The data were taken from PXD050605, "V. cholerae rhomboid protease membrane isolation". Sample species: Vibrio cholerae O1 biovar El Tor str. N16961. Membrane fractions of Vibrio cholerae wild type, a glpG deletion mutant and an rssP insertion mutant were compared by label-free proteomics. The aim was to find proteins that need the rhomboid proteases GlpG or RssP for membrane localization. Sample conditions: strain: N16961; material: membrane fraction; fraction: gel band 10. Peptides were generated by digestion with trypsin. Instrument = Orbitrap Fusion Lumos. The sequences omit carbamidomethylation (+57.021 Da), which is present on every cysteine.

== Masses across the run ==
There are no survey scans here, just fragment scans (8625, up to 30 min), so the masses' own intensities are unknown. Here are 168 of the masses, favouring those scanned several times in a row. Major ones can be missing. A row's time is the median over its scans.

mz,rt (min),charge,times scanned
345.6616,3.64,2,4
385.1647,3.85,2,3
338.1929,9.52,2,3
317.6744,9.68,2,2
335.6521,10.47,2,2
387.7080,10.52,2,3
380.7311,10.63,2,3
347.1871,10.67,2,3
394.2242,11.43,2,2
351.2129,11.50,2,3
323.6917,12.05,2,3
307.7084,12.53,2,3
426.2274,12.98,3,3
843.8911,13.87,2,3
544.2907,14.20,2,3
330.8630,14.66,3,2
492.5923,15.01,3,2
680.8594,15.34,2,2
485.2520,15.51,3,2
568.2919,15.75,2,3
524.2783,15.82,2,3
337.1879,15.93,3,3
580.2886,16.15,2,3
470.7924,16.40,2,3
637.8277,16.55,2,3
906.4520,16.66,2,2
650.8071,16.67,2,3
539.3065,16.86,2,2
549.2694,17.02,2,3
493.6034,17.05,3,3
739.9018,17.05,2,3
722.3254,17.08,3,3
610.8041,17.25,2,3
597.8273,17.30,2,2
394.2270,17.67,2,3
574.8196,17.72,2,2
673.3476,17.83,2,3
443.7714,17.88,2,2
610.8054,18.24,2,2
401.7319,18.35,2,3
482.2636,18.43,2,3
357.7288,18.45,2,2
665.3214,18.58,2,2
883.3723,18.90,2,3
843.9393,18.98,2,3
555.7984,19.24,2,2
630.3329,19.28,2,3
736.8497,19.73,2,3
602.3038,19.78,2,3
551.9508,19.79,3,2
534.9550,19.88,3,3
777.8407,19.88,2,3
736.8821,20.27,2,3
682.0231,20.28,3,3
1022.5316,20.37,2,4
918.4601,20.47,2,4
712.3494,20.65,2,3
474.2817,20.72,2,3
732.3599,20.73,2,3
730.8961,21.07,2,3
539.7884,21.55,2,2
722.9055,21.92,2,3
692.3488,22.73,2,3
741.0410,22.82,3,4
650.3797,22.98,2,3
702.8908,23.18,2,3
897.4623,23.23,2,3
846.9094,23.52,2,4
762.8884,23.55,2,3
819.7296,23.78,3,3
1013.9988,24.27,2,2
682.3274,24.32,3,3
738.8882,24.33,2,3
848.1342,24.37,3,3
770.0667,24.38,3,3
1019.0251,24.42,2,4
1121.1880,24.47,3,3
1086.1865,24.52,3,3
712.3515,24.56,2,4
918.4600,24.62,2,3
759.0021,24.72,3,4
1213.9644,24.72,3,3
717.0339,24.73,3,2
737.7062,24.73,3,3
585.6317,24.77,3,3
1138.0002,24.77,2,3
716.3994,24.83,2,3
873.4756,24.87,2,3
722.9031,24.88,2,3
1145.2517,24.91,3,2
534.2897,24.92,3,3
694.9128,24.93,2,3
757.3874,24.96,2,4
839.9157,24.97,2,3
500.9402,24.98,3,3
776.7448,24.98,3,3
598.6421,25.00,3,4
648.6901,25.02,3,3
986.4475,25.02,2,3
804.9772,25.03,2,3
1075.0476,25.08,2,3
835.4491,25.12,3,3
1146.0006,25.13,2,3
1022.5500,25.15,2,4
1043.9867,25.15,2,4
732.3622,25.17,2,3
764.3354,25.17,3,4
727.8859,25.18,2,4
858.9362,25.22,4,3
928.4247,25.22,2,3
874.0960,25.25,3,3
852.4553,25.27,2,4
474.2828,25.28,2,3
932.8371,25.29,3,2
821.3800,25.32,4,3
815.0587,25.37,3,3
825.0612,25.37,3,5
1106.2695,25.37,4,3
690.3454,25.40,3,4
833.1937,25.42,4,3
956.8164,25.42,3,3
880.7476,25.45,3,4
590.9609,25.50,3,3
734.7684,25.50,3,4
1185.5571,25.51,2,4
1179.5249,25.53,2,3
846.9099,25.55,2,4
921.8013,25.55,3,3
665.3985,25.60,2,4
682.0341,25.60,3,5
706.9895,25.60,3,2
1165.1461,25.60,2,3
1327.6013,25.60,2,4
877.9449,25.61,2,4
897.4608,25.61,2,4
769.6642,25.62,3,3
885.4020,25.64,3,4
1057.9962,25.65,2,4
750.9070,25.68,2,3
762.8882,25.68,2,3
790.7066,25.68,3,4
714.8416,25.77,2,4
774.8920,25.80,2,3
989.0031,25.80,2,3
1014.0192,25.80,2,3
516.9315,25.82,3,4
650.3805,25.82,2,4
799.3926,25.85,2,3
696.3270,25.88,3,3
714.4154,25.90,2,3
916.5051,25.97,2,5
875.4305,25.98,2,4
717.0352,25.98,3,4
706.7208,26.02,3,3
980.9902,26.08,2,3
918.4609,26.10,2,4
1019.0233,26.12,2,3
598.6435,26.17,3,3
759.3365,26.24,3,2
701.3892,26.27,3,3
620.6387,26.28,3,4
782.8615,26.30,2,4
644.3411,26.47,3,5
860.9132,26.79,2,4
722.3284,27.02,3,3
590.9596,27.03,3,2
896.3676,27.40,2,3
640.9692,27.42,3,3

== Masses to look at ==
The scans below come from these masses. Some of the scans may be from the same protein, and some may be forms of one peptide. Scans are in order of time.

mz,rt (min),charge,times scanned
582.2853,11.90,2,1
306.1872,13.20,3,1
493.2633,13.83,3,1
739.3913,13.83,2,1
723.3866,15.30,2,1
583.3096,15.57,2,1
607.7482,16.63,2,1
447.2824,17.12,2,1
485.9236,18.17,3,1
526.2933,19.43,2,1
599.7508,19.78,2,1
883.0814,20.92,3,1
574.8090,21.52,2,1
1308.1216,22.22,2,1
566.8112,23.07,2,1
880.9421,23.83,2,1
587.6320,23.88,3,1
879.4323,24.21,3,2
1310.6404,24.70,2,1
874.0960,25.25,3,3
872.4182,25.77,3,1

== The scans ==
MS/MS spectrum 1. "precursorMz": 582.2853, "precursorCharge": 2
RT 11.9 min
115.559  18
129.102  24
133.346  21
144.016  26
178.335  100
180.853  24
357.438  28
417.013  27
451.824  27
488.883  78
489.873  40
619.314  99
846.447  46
Leading candidate: STENITQTNR
Probability correct: 0.60
Also possible: none in contention
Fragment annotation: 619.31 [y5]; 846.45 [y7]

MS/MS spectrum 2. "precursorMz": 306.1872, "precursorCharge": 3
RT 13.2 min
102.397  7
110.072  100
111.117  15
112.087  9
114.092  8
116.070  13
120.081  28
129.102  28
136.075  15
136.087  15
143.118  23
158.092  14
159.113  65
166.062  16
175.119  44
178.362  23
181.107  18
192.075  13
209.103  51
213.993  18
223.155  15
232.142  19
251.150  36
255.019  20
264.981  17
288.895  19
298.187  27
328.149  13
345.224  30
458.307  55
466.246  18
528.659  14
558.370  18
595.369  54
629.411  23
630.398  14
Leading candidate: IAHHLIGR
Probability correct: 0.99
Also possible: none in contention
Fragment annotation: 110.07 [imm(H)]; 458.31 [y4]; 595.37 [y5]; 175.12 [y1]; 345.22 [y3]; 298.19 [y5^2]; 232.14 [y2]; 158.09 [y1-17]; 112.09 [imm(R-17)]

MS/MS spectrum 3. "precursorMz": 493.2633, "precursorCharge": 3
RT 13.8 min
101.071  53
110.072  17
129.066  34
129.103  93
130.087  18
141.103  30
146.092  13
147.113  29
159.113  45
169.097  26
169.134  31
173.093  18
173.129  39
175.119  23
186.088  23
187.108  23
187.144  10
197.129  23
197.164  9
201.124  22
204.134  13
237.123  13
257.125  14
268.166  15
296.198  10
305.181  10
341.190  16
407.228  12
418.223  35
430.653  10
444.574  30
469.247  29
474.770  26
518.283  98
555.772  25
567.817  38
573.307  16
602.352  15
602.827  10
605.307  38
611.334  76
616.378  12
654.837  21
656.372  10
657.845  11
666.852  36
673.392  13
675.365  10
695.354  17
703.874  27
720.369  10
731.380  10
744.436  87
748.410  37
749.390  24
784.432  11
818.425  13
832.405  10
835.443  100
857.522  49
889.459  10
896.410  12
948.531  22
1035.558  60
Leading candidate: AGQSVSLSGQRPYK
Probability correct: 0.99
Also possible: none in contention
Fragment annotation: 835.44 [y7]; 518.28 [y9^2]; 129.10 [y1-18]; 611.33 [y11^2]; 1035.56 [y9]; 101.07 [a2]; 159.11 [SV-28 internal]; 173.13 [SL-28 internal]; 567.82 [y10^2]; 748.41 [y6]; 666.85 [y12-17^2]; 418.22 [y7^2]; 129.07 [b2]; 147.11 [y1]; 703.87 [y13^2]; 474.77 [y8^2]; 169.10 [SV-18 internal]; 186.09 [GQ internal]; 187.11 [SV internal]; 948.53 [y8]; 201.12 [SL internal]; 130.09 [y1-17]; 695.35 [y13-17^2]; 257.13 [b3]; 407.23 [y3]; 731.38 [y6-17]; 602.83 [y11-17^2]; 675.37 [y12^2]

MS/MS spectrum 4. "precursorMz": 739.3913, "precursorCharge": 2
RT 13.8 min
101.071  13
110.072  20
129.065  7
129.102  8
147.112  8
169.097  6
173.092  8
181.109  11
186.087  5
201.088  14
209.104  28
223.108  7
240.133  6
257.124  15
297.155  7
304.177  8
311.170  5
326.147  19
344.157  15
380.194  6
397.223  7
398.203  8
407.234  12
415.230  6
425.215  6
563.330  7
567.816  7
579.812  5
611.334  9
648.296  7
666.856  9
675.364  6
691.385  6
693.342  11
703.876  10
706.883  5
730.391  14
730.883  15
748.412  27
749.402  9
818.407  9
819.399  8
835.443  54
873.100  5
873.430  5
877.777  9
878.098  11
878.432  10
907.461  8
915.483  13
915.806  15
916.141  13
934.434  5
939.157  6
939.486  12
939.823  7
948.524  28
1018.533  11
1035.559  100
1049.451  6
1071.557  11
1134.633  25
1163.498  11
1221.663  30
Same neutral mass as scan 3, in a different charge state and at about the same time. The peaks in common include that scan's y6, y7, y8, y9, y10^2, y11^2, y12^2 and y13^2.
Leading candidate: AGQSVSLSGQRPYK
Probability correct: 0.99
Also possible: none in contention
Fragment annotation: 1035.56 [y9]; 835.44 [y7]; 1221.66 [y11]; 948.52 [y8]; 748.41 [y6]; 1134.63 [y10]; 326.15 [b4-18]; 730.88 [precursor-17^2]; 344.16 [b4]; 257.12 [b3]; 730.39 [precursor-18^2]; 101.07 [a2]; 407.23 [y3]; 1071.56 [b11]; 1018.53 [y9-17]; 703.88 [y13^2]; 666.86 [y12-17^2]; 818.41 [y7-17]; 611.33 [y11^2]; 147.11 [y1]; 129.10 [y1-18]; 567.82 [y10^2]; 563.33 [y4]; 129.07 [b2]; 675.36 [y12^2]; 425.22 [b5-18]; 691.39 [y5]; 186.09 [GQ internal]

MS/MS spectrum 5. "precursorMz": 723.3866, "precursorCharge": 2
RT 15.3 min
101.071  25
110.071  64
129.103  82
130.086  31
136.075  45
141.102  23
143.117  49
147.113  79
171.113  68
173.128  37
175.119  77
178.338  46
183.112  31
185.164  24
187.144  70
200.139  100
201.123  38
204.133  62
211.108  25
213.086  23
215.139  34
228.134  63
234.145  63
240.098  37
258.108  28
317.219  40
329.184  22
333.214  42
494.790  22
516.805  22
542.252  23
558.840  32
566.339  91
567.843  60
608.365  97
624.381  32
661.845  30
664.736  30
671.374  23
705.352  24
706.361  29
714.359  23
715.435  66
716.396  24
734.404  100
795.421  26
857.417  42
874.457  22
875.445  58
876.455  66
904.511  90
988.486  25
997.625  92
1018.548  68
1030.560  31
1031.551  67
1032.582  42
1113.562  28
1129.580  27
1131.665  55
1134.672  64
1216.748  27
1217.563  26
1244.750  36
Leading candidate: VAEQNGLTNSVVSK
Probability correct: 0.99
Also possible: none in contention
Fragment annotation: 734.40 [y7]; 904.51 [y9]; 129.10 [y1-18]; 147.11 [y1]; 171.11 [b2]; 1018.55 [y10]; 234.15 [y2]; 143.12 [a2]; 333.21 [y3]; 130.09 [y1-17]; 1113.56 [b11]; 1129.58 [y11-17]; 101.07 [imm(Q)]; 716.40 [y7-18]; 542.25 [b5]; 329.18 [LTN internal]

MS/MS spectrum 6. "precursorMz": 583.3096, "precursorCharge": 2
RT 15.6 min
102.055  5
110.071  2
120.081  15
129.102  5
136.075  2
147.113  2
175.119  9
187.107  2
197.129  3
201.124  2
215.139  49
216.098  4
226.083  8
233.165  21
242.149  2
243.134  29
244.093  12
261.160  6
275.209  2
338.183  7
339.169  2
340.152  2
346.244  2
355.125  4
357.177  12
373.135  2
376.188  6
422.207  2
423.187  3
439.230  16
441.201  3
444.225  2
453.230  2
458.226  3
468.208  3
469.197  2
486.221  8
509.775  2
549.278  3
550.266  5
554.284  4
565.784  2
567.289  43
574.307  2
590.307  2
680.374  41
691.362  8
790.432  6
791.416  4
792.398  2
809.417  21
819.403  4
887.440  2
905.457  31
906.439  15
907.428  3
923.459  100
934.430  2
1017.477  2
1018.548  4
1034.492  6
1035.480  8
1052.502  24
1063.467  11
Leading candidate: FLDVTDEAKK
Probability correct: 0.99
Also possible: none in contention
Fragment annotation: 905.46 [y8]; 233.17 [a2]; 120.08 [imm(F)]; 691.36 [y6]; 261.16 [b2]; 376.19 [b3]; 790.43 [y7]; 129.10 [y1-18]; 102.06 [imm(E)]; 1018.55 [y9]; 887.44 [y8-18]; 147.11 [y1]; 590.31 [y5]; 453.23 [y8^2]; 275.21 [y2]; 444.23 [y8-18^2]; 509.78 [y9^2]; 346.24 [y3]; 574.31 [precursor-18^2]

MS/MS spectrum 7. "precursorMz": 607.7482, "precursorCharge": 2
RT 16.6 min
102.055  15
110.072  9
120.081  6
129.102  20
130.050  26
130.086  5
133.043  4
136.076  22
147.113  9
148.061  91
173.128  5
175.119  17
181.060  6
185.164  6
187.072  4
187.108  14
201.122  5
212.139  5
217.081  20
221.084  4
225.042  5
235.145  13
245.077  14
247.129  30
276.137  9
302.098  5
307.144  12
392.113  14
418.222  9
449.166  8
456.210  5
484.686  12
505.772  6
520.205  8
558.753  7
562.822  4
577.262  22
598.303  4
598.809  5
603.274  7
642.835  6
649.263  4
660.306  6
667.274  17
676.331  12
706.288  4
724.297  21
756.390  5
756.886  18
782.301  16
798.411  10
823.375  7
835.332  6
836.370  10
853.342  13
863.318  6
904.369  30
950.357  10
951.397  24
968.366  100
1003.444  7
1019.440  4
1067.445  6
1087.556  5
Leading candidate: DEM(ox)KFDADVE
Probability correct: 0.99
Also possible: none in contention
Fragment annotation: 968.37 [b8]; 148.06 [y1]; 247.13 [y2]; 904.37 [b8-64]; 130.05 [y1-18]; 217.08 [a2]; 667.27 [b5]; 782.30 [b6]; 102.06 [imm(E)]; 392.11 [b3]; 245.08 [b2]; 853.34 [b7]; 484.69 [b8^2]; 950.36 [b8-18]; 276.14 [M(ox)K internal]; 520.21 [b4]; 449.17 [FDAD internal]; 603.27 [b5-64]; 823.38 [y7]; 835.33 [b7-18]; 1067.45 [b9]; 120.08 [imm(F)]; 302.10 [DAD internal]; 456.21 [b4-64]; 649.26 [b5-18]; 187.07 [DA internal]

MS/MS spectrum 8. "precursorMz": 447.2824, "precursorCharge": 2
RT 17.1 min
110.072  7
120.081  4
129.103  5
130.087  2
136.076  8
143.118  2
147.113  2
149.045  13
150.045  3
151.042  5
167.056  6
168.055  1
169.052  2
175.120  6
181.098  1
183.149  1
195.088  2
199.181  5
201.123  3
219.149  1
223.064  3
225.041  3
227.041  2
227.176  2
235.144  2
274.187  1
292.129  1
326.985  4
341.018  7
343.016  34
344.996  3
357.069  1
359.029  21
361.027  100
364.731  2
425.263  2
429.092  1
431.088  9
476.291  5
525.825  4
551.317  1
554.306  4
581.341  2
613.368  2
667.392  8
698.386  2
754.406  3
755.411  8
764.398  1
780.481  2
Leading candidate: LLIEHIR
Probability correct: 0.90
Also possible: none in contention
Fragment annotation: 667.39 [y5]; 110.07 [imm(H)]; 175.12 [y1]; 199.18 [a2]; 554.31 [y4]; 227.18 [b2]; 425.26 [y3]; 780.48 [y6]

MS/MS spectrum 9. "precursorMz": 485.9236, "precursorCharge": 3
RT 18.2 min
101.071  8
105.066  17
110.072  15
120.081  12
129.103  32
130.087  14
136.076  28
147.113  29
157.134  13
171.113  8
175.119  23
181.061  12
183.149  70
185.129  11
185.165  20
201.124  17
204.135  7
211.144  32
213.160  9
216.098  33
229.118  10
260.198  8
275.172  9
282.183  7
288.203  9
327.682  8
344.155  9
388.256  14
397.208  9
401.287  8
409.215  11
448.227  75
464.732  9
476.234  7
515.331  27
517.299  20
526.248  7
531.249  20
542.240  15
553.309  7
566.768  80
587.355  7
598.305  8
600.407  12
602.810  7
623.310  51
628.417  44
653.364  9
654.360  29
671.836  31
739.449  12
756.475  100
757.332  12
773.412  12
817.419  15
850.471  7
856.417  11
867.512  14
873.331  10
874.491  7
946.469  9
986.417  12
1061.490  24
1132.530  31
Leading candidate: LPLADEYHEQLK
Probability correct: 0.90
Also possible: none in contention
Fragment annotation: 566.77 [y9^2]; 448.23 [y11^3]; 183.15 [a2]; 623.31 [y10^2]; 211.14 [b2]; 129.10 [y1-18]; 1132.53 [y9]; 671.84 [y11^2]; 147.11 [y1]; 654.36 [y5]; 136.08 [imm(Y)]; 1061.49 [y8]; 517.30 [y4]; 531.25 [y8^2]; 817.42 [y6]; 110.07 [imm(H)]; 130.09 [y1-17]; 388.26 [y3]; 157.13 [LA-28 internal]; 409.22 [y6^2]; 185.13 [LA internal]; 397.21 [PLAD internal]; 946.47 [y7]; 464.73 [y7-18^2]; 327.68 [y5^2]; 101.07 [imm(Q)]; 260.20 [y2]; 526.25 [PLADE internal]; 282.18 [PLA internal]
Likely co-fragmented peptide: SQQLNLLR [z=2] - 175.12 [y1]; 216.10 [b2]; 288.20 [y2]; 344.16 [b3]; 401.29 [y3]; 515.33 [y4]; 628.42 [y5]; 756.48 [y6]

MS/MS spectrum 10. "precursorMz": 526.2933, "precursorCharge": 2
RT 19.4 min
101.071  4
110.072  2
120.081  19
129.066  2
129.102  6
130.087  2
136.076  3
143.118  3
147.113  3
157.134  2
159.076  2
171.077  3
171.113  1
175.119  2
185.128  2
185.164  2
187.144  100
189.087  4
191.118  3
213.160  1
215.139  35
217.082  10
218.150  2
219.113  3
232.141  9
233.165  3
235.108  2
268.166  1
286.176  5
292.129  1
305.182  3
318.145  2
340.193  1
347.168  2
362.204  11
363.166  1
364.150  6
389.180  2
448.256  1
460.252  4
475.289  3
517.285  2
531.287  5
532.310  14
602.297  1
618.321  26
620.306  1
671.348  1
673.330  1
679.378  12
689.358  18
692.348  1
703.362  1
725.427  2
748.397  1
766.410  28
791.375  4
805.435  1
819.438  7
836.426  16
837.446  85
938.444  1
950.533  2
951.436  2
Leading candidate: TLASFGIGSAK
Probability correct: 0.99
Also possible: none in contention
Fragment annotation: 187.14 [a2]; 837.45 [y9]; 215.14 [b2]; 766.41 [y8]; 120.08 [imm(F)]; 532.31 [y6]; 679.38 [y7]; 362.20 [y4]; 819.44 [y9-18]; 129.10 [y1-18]; 286.18 [b3]; 147.11 [y1]; 475.29 [y5]; 143.12 [GI-28 internal]; 305.18 [y3]; 185.13 [LA internal]; 235.11 [SF internal]; 157.13 [LA-28 internal]; 950.53 [y10]; 218.15 [y2]; 130.09 [y1-17]; 517.29 [precursor-18^2]; 159.08 [AS internal]; 363.17 [ASFG internal]; 748.40 [y8-18]; 340.19 [y7^2]; 171.11 [GI internal]; 268.17 [b3-18]; 292.13 [SFG internal]
Likely co-fragmented peptide: TDFASALDGR [z=2] - 175.12 [y1]; 217.08 [b2]; 232.14 [y2]; 347.17 [y3]; 364.15 [b3]; 460.25 [y4]; 531.29 [y5]; 618.32 [y6]; 689.36 [y7]; 836.43 [y8]

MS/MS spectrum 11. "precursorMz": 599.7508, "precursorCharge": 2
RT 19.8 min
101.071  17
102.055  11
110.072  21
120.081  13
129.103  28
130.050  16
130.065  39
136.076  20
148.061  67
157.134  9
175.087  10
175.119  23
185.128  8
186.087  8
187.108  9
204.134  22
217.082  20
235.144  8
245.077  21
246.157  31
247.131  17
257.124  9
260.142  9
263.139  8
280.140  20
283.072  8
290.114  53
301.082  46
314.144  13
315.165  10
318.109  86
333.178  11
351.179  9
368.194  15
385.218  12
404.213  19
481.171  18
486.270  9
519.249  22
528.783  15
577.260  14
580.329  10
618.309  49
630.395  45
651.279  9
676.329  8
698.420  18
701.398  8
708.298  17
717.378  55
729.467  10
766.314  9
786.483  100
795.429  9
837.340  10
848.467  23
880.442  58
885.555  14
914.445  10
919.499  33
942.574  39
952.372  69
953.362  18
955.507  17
Against scan 7, this peptide measures about 15.99 Da lighter. Recurring here: scan 7's b2, y1 and y2. Moved by the same mass: that scan's b5 to 651.28, b6 to 766.31, b7 to 837.34, b8 to 952.37.
Leading candidate: DEMKFDADVE
Probability correct: 0.99
Also possible: none in contention
Fragment annotation: 952.37 [b8]; 148.06 [y1]; 245.08 [b2]; 217.08 [a2]; 247.13 [y2]; 130.05 [y1-18]; 120.08 [imm(F)]; 102.06 [imm(E)]; 837.34 [b7]; 766.31 [b6]; 651.28 [b5]
Likely co-fragmented peptide: AAHAFNLLDAR [z=2] - 175.12 [y1]; 246.16 [y2]; 280.14 [b3]; 351.18 [b4]; 701.40 [y6]; 848.47 [y7]; 919.50 [y8]

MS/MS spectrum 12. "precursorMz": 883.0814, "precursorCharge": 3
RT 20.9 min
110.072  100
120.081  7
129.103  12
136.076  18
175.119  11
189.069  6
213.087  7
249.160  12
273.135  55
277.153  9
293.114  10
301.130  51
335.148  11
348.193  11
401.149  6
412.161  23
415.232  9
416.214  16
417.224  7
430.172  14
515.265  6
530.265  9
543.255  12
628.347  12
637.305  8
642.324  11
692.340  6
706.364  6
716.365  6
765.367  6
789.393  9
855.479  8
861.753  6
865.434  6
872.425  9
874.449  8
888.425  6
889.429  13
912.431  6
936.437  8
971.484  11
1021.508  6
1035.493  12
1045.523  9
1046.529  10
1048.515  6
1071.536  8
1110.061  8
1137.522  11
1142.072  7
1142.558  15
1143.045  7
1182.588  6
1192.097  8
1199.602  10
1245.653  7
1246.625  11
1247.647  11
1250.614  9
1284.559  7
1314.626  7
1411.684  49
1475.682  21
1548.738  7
Leading candidate: HYEIVFM(ox)VHPDQSEQVAGM(ox)IER
Probability correct: 0.99
Also possible: none in contention
Fragment annotation: 110.07 [imm(H)]; 273.14 [a2]; 301.13 [b2]; 1411.68 [y13-64]; 412.16 [b3-18]; 1475.68 [y13]; 136.08 [imm(Y)]; 430.17 [b3]; 1035.49 [b8]; 543.26 [b4]; 175.12 [y1]; 642.32 [b5]; 1199.60 [y11-64]; 293.11 [YE internal]; 872.43 [b7-64]; 789.39 [b6]; 936.44 [b7]; 1071.54 [y10-64]; 1314.63 [y12-64]; 120.08 [imm(F)]; 213.09 [PD internal]; 1548.74 [y14-64]; 861.75 [precursor-64^3]; 515.27 [a4]; 1048.52 [y9]; 692.34 [y6]

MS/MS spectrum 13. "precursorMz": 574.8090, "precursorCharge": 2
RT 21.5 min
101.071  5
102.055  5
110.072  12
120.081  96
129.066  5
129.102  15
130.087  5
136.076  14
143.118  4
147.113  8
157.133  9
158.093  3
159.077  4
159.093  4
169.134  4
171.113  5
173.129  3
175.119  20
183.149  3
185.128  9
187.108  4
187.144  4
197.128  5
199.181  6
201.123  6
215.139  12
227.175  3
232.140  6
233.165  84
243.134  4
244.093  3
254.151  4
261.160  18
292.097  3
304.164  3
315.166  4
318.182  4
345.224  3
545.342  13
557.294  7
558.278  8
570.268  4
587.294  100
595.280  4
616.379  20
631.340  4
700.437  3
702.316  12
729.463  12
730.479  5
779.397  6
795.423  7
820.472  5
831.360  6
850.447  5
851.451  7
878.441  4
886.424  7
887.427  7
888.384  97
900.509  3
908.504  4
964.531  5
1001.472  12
Leading candidate: GASGM(ox)LASLLGR
Probability correct: 0.90
Also possible: none in contention
Fragment annotation: 616.38 [y6]; 175.12 [y1]; 545.34 [y5]; 729.46 [y7]; 232.14 [y2]; 101.07 [a2]; 129.07 [b2]; 158.09 [y1-17]; 345.22 [y3]
Likely co-fragmented peptide: FLGEDPWER [z=2] - 261.16 [b2]; 304.16 [y2]; 318.18 [b3]; 587.29 [y4]; 831.36 [y6]; 888.38 [y7]; 1001.47 [y8]

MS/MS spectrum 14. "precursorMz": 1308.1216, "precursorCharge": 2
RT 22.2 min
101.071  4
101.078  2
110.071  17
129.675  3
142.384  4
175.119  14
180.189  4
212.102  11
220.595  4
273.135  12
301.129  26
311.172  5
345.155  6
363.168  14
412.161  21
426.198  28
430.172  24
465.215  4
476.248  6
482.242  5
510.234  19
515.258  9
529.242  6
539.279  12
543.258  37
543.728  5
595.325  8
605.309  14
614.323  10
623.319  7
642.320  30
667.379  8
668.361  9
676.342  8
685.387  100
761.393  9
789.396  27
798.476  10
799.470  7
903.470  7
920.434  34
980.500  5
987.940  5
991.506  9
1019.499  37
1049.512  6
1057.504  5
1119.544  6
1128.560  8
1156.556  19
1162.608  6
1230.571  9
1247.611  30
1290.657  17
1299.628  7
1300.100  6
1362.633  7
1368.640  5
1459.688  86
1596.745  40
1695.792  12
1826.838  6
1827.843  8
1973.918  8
Against scan 12, this peptide measures about 31.99 Da lighter. The peaks in common include scan 12's b2, b3, b4, b5, b6 and y1.
Leading candidate: HYEIVFMVHPDQSEQVAGMIER
Probability correct: 0.99
Also possible: none in contention
Fragment annotation: 1459.69 [y13]; 1596.75 [y14]; 1019.50 [b8]; 543.26 [b4]; 920.43 [b7]; 642.32 [b5]; 1247.61 [y11]; 789.40 [b6]; 301.13 [b2]; 430.17 [b3]; 412.16 [b3-18]; 1156.56 [b9]; 110.07 [imm(H)]; 175.12 [y1]; 605.31 [y5]; 273.14 [a2]; 1695.79 [y15]; 515.26 [a4]; 1230.57 [y11-17]; 761.39 [a6]; 991.51 [a8]; 676.34 [y6]; 1973.92 [y17]; 1827.84 [y16 iso1]; 1128.56 [a9]; 903.47 [y8]; 1362.63 [y12]; 1826.84 [y16]; 1119.54 [y10]; 1368.64 [b11]; 101.07 [imm(Q)]

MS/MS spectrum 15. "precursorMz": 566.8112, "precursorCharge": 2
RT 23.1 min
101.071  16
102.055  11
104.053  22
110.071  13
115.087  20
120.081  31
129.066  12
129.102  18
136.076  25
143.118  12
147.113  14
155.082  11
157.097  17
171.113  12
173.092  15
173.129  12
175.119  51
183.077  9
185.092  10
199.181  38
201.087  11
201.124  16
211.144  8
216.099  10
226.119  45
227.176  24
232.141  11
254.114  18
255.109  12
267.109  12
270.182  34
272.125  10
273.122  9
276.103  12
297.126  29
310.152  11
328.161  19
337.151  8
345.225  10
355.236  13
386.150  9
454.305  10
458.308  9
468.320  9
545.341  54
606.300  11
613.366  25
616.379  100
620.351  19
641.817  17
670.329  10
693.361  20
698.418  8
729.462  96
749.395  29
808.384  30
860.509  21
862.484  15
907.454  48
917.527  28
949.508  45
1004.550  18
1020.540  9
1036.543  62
Compared with scan 13, the neutral mass is about 16.00 Da lighter. The peaks in common include that scan's b2, y1, y2, y3, y5, y6 and y7.
Leading candidate: GASGMLASLLGR
Probability correct: 0.99
Also possible: none in contention
Fragment annotation: 616.38 [y6]; 729.46 [y7]; 545.34 [y5]; 175.12 [y1]; 917.53 [y9]; 104.05 [imm(M)]; 860.51 [y8]; 1004.55 [y10]; 101.07 [a2]; 129.07 [b2]; 255.11 [b4-18]; 276.10 [SGM internal]; 232.14 [y2]; 345.23 [y3]; 216.10 [b3]; 458.31 [y4]; 273.12 [b4]; 386.15 [b5-18]

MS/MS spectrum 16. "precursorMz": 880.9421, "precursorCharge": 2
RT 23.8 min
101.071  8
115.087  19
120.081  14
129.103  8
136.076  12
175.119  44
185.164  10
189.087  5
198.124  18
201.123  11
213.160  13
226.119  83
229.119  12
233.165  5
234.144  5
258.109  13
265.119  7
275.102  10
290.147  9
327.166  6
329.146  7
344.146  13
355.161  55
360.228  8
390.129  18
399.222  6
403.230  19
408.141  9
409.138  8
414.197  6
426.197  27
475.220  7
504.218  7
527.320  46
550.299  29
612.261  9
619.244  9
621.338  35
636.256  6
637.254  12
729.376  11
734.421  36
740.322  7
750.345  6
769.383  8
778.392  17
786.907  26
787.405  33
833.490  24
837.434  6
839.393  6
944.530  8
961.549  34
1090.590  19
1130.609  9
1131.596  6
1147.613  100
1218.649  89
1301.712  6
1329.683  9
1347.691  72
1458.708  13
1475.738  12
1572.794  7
Leading candidate: TSPQEAGEQVLAFLDR
Probability correct: 0.99
Also possible: none in contention
Fragment annotation: 1147.61 [y10]; 1218.65 [y11]; 226.12 [PQ internal]; 1347.69 [y12]; 355.16 [PQE internal]; 175.12 [y1]; 734.42 [y6]; 621.34 [y5]; 961.55 [y8]; 787.41 [y14^2 iso1]; 550.30 [y4]; 426.20 [PQEA internal]; 786.91 [y14^2]; 833.49 [y7]; 403.23 [y3]; 1090.59 [y9]; 198.12 [PQ-28 internal]; 778.39 [y14-17^2]; 120.08 [imm(F)]; 213.16 [VL internal]; 258.11 [QE internal]; 229.12 [LD internal]; 1475.74 [y13]; 201.12 [LD-28 internal]; 729.38 [y13-18^2]; 185.16 [VL-28 internal]; 290.15 [y2]; 1329.68 [y12-18]; 612.26 [PQEAGE internal]; 944.53 [y8-17]; 101.07 [imm(Q)]; 329.15 [QEA internal]; 1572.79 [y14]; 414.20 [b4]; 189.09 [b2]

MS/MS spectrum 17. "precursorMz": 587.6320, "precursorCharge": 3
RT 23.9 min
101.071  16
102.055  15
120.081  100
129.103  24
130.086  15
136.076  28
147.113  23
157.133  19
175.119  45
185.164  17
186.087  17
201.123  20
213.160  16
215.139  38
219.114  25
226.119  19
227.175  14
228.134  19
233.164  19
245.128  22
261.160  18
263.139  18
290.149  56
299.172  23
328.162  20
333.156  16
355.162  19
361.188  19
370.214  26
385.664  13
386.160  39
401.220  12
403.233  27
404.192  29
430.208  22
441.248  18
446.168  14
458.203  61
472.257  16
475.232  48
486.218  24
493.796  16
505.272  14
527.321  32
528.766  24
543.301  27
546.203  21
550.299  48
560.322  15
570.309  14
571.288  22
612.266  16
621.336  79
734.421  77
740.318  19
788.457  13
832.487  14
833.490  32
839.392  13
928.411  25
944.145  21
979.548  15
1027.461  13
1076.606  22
The same neutral mass as scan 16, in a different charge state and at about the same time. The peaks in common include scan 16's y1, y2, y3, y4, y5, y6 and y7.
Leading candidate: TSPQEAGEQVLAFLDR
Probability correct: 0.90
Also possible: none in contention
Fragment annotation: 120.08 [imm(F)]; 621.34 [y5]; 734.42 [y6]; 290.15 [y2]; 550.30 [y4]; 175.12 [y1]; 833.49 [y7]; 403.23 [y3]; 928.41 [b9]; 355.16 [PQE internal]; 101.07 [imm(Q)]; 612.27 [PQEAGE internal]; 102.06 [imm(E)]; 1027.46 [b10]

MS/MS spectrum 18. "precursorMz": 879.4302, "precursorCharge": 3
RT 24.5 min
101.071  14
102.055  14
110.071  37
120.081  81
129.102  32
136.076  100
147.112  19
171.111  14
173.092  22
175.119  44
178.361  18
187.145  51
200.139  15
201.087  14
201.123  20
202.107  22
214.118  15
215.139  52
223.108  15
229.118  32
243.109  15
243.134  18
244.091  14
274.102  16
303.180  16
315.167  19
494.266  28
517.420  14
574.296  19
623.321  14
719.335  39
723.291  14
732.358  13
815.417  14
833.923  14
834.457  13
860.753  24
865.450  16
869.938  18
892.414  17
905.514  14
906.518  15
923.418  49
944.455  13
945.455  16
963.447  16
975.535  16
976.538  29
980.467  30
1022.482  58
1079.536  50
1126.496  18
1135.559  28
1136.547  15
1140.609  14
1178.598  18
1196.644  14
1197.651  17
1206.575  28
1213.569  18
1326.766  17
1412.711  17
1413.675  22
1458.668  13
Leading candidate: AHYVLM(ox)NVEADQAVVDELETAFR
Probability correct: 0.90
Also possible: none in contention
Fragment annotation: 136.08 [imm(Y)]; 120.08 [imm(F)]; 1079.54 [y9]; 175.12 [y1]; 110.07 [imm(H)]; 980.47 [y8]; 494.27 [y4]; 1178.60 [y10]; 963.45 [y8-17]; 865.45 [y7]; 102.06 [imm(E)]; 101.07 [imm(Q)]; 623.32 [y5]; 944.46 [b8]; 1458.67 [b13]

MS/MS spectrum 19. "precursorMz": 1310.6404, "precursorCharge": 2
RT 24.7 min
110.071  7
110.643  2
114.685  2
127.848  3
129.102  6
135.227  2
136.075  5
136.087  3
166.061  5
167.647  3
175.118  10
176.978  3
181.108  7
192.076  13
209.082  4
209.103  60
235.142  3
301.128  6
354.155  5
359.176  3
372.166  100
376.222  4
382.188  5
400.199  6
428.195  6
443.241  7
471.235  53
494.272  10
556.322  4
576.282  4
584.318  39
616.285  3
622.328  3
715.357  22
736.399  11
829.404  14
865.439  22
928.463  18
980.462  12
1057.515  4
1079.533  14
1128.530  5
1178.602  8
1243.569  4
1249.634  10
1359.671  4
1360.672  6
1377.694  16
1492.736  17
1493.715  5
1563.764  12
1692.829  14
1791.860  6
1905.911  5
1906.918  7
Against scan 18, this peptide measures about 16.00 Da lighter. Shared peaks include that scan's y1, y4, y7, y8, y9 and y10. Moved by the same mass: scan 18's b8 to 928.46.
Leading candidate: AHYVLMNVEADQAVVDELETAFR
Probability correct: 0.99
Also possible: none in contention
Fragment annotation: 372.17 [b3]; 209.10 [b2]; 471.24 [b4]; 584.32 [b5]; 865.44 [y7]; 715.36 [b6]; 928.46 [b8]; 1492.74 [y13]; 1377.69 [y12]; 829.40 [b7]; 1079.53 [y9]; 1692.83 [y15]; 1563.76 [y14]; 980.46 [y8]; 736.40 [y6]; 494.27 [y4]; 1249.63 [y11]; 175.12 [y1]; 1178.60 [y10]; 181.11 [a2]; 110.07 [imm(H)]; 1906.92 [y17 iso1]; 443.24 [a4]; 301.13 [HY internal]; 1360.67 [y12-17]; 1791.86 [y16]; 400.20 [HYV internal]; 136.08 [imm(Y)]; 354.16 [b3-18]; 1905.91 [y17]; 1128.53 [b10]; 556.32 [a5]; 1057.52 [b9]; 1359.67 [y12-18]; 1243.57 [b11]; 376.22 [YVL internal]; 359.18 [LMN internal]

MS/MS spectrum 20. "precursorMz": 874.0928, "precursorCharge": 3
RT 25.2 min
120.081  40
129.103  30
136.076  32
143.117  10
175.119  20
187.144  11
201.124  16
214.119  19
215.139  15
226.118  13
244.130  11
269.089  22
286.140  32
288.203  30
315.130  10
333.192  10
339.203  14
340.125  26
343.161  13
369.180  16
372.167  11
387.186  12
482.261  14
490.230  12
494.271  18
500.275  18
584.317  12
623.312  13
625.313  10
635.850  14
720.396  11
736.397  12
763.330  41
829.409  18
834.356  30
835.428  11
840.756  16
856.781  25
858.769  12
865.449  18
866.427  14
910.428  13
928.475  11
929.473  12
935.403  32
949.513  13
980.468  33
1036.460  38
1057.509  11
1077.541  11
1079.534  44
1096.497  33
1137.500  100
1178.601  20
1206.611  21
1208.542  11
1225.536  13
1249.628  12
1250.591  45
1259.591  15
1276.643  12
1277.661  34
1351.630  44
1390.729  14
The same neutral mass as scan 19, at another charge. The peaks in common include that scan's y1, y4, y6, y7, y8, y9, y10 and y11.
Leading candidate: AHYVLMNVEADQAVVDELETAFR
Probability correct: 0.99
Also possible: none in contention
Fragment annotation: 1079.53 [y9]; 120.08 [imm(F)]; 980.47 [y8]; 136.08 [imm(Y)]; 1206.61 [y21^2]; 175.12 [y1]; 1178.60 [y10]; 829.41 [b7]; 865.45 [y7]; 494.27 [y4]; 623.31 [y5]; 343.16 [NVE internal]; 736.40 [y6]; 929.47 [b8 iso1]; 584.32 [b5]; 1249.63 [y11]; 372.17 [b3]; 928.48 [b8]; 1057.51 [b9]; 625.31 [y11^2]; 315.13 [ADQ internal]

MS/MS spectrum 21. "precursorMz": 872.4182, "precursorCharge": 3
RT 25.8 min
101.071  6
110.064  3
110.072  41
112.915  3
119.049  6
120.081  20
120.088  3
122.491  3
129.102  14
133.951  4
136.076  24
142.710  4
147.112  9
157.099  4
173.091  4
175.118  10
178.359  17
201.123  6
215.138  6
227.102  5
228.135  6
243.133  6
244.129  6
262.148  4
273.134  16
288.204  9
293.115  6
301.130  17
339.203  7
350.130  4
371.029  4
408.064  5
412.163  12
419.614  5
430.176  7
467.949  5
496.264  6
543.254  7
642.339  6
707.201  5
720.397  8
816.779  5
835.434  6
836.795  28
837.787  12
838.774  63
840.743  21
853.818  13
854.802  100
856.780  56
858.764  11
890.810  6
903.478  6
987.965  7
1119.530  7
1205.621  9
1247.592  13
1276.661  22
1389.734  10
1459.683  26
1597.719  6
The same neutral mass as scan 14, in a different charge state, but 4 min later. The peaks in common include scan 14's b2, b3, b4, y1, y8, y10, y11 and y13.
Leading candidate: HYEIVFMVHPDQSEQVAGMIER
Probability correct: 0.90
Also possible: none in contention
Fragment annotation: 110.07 [imm(H)]; 1459.68 [y13]; 136.08 [imm(Y)]; 120.08 [imm(F)]; 301.13 [b2]; 273.13 [a2]; 1247.59 [y11]; 412.16 [b3-18]; 175.12 [y1]; 1119.53 [y10]; 543.25 [b4]; 430.18 [b3]; 228.14 [VAG internal]; 101.07 [imm(Q)]; 903.48 [y8]

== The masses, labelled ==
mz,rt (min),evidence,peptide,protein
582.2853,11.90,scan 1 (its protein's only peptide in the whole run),STENITQTNR (uncertain),"TonB system receptor, putative (Q9KNA1), if the peptide is right (rests on one peptide)"
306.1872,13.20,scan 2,IAHHLIGR,fliA
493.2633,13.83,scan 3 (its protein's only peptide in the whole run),AGQSVSLSGQRPYK,HTH cro/C1-type domain-containing protein (Q9KTX2) (rests on one peptide)
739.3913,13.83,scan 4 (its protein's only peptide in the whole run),AGQSVSLSGQRPYK,HTH cro/C1-type domain-containing protein (Q9KTX2) (rests on one peptide)
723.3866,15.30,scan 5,VAEQNGLTNSVVSK,"Transcriptional regulator, LysR family (Q9KKW8)"
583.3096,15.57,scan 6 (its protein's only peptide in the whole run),FLDVTDEAKK,MSHA pilin protein MshB (Q9KUV4) (rests on one peptide)
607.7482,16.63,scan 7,DEM(ox)KFDADVE,rpsF
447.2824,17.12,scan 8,LLIEHIR,"Transcriptional regulator, LysR family (Q9KKW8)"
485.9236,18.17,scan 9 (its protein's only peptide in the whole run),LPLADEYHEQLK,pepA (rests on one peptide)
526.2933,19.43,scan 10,TLASFGIGSAK,SpoOM-related protein (Q9KVV0)
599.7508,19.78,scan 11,DEMKFDADVE,rpsF
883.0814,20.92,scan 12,HYEIVFM(ox)VHPDQSEQVAGM(ox)IER,rpsF
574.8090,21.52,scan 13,GASGM(ox)LASLLGR,SpoOM-related protein (Q9KVV0)
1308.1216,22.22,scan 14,HYEIVFMVHPDQSEQVAGMIER,rpsF
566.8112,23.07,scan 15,GASGMLASLLGR,SpoOM-related protein (Q9KVV0)
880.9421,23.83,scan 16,TSPQEAGEQVLAFLDR,SpoOM-related protein (Q9KVV0)
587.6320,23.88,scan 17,TSPQEAGEQVLAFLDR,SpoOM-related protein (Q9KVV0)
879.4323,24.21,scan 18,AHYVLM(ox)NVEADQAVVDELETAFR,rpsF
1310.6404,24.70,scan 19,AHYVLMNVEADQAVVDELETAFR,rpsF
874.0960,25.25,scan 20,AHYVLMNVEADQAVVDELETAFR,rpsF
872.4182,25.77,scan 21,HYEIVFMVHPDQSEQVAGMIER,rpsF

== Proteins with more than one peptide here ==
- Scans 5 and 8: 2 peptides of Transcriptional regulator, LysR family (VC_A0982, Q9KKW8). These scans cover residues 21-34 and 283-289 of its 299 residues.
- Scans 7, 11, 12, 14, 18, 19, 20 and 21: 3 peptides of Small ribosomal subunit protein bS6 (rpsF, Q9KUZ2). These scans cover residues 3-24, 57-79 and 113-122 of its 122 residues.
- Scans 10, 13, 15, 16 and 17: 3 peptides of SpoOM-related protein (VC_0039, Q9KVV0). These scans cover residues 24-34, 239-250 and 263-278 of its 280 residues.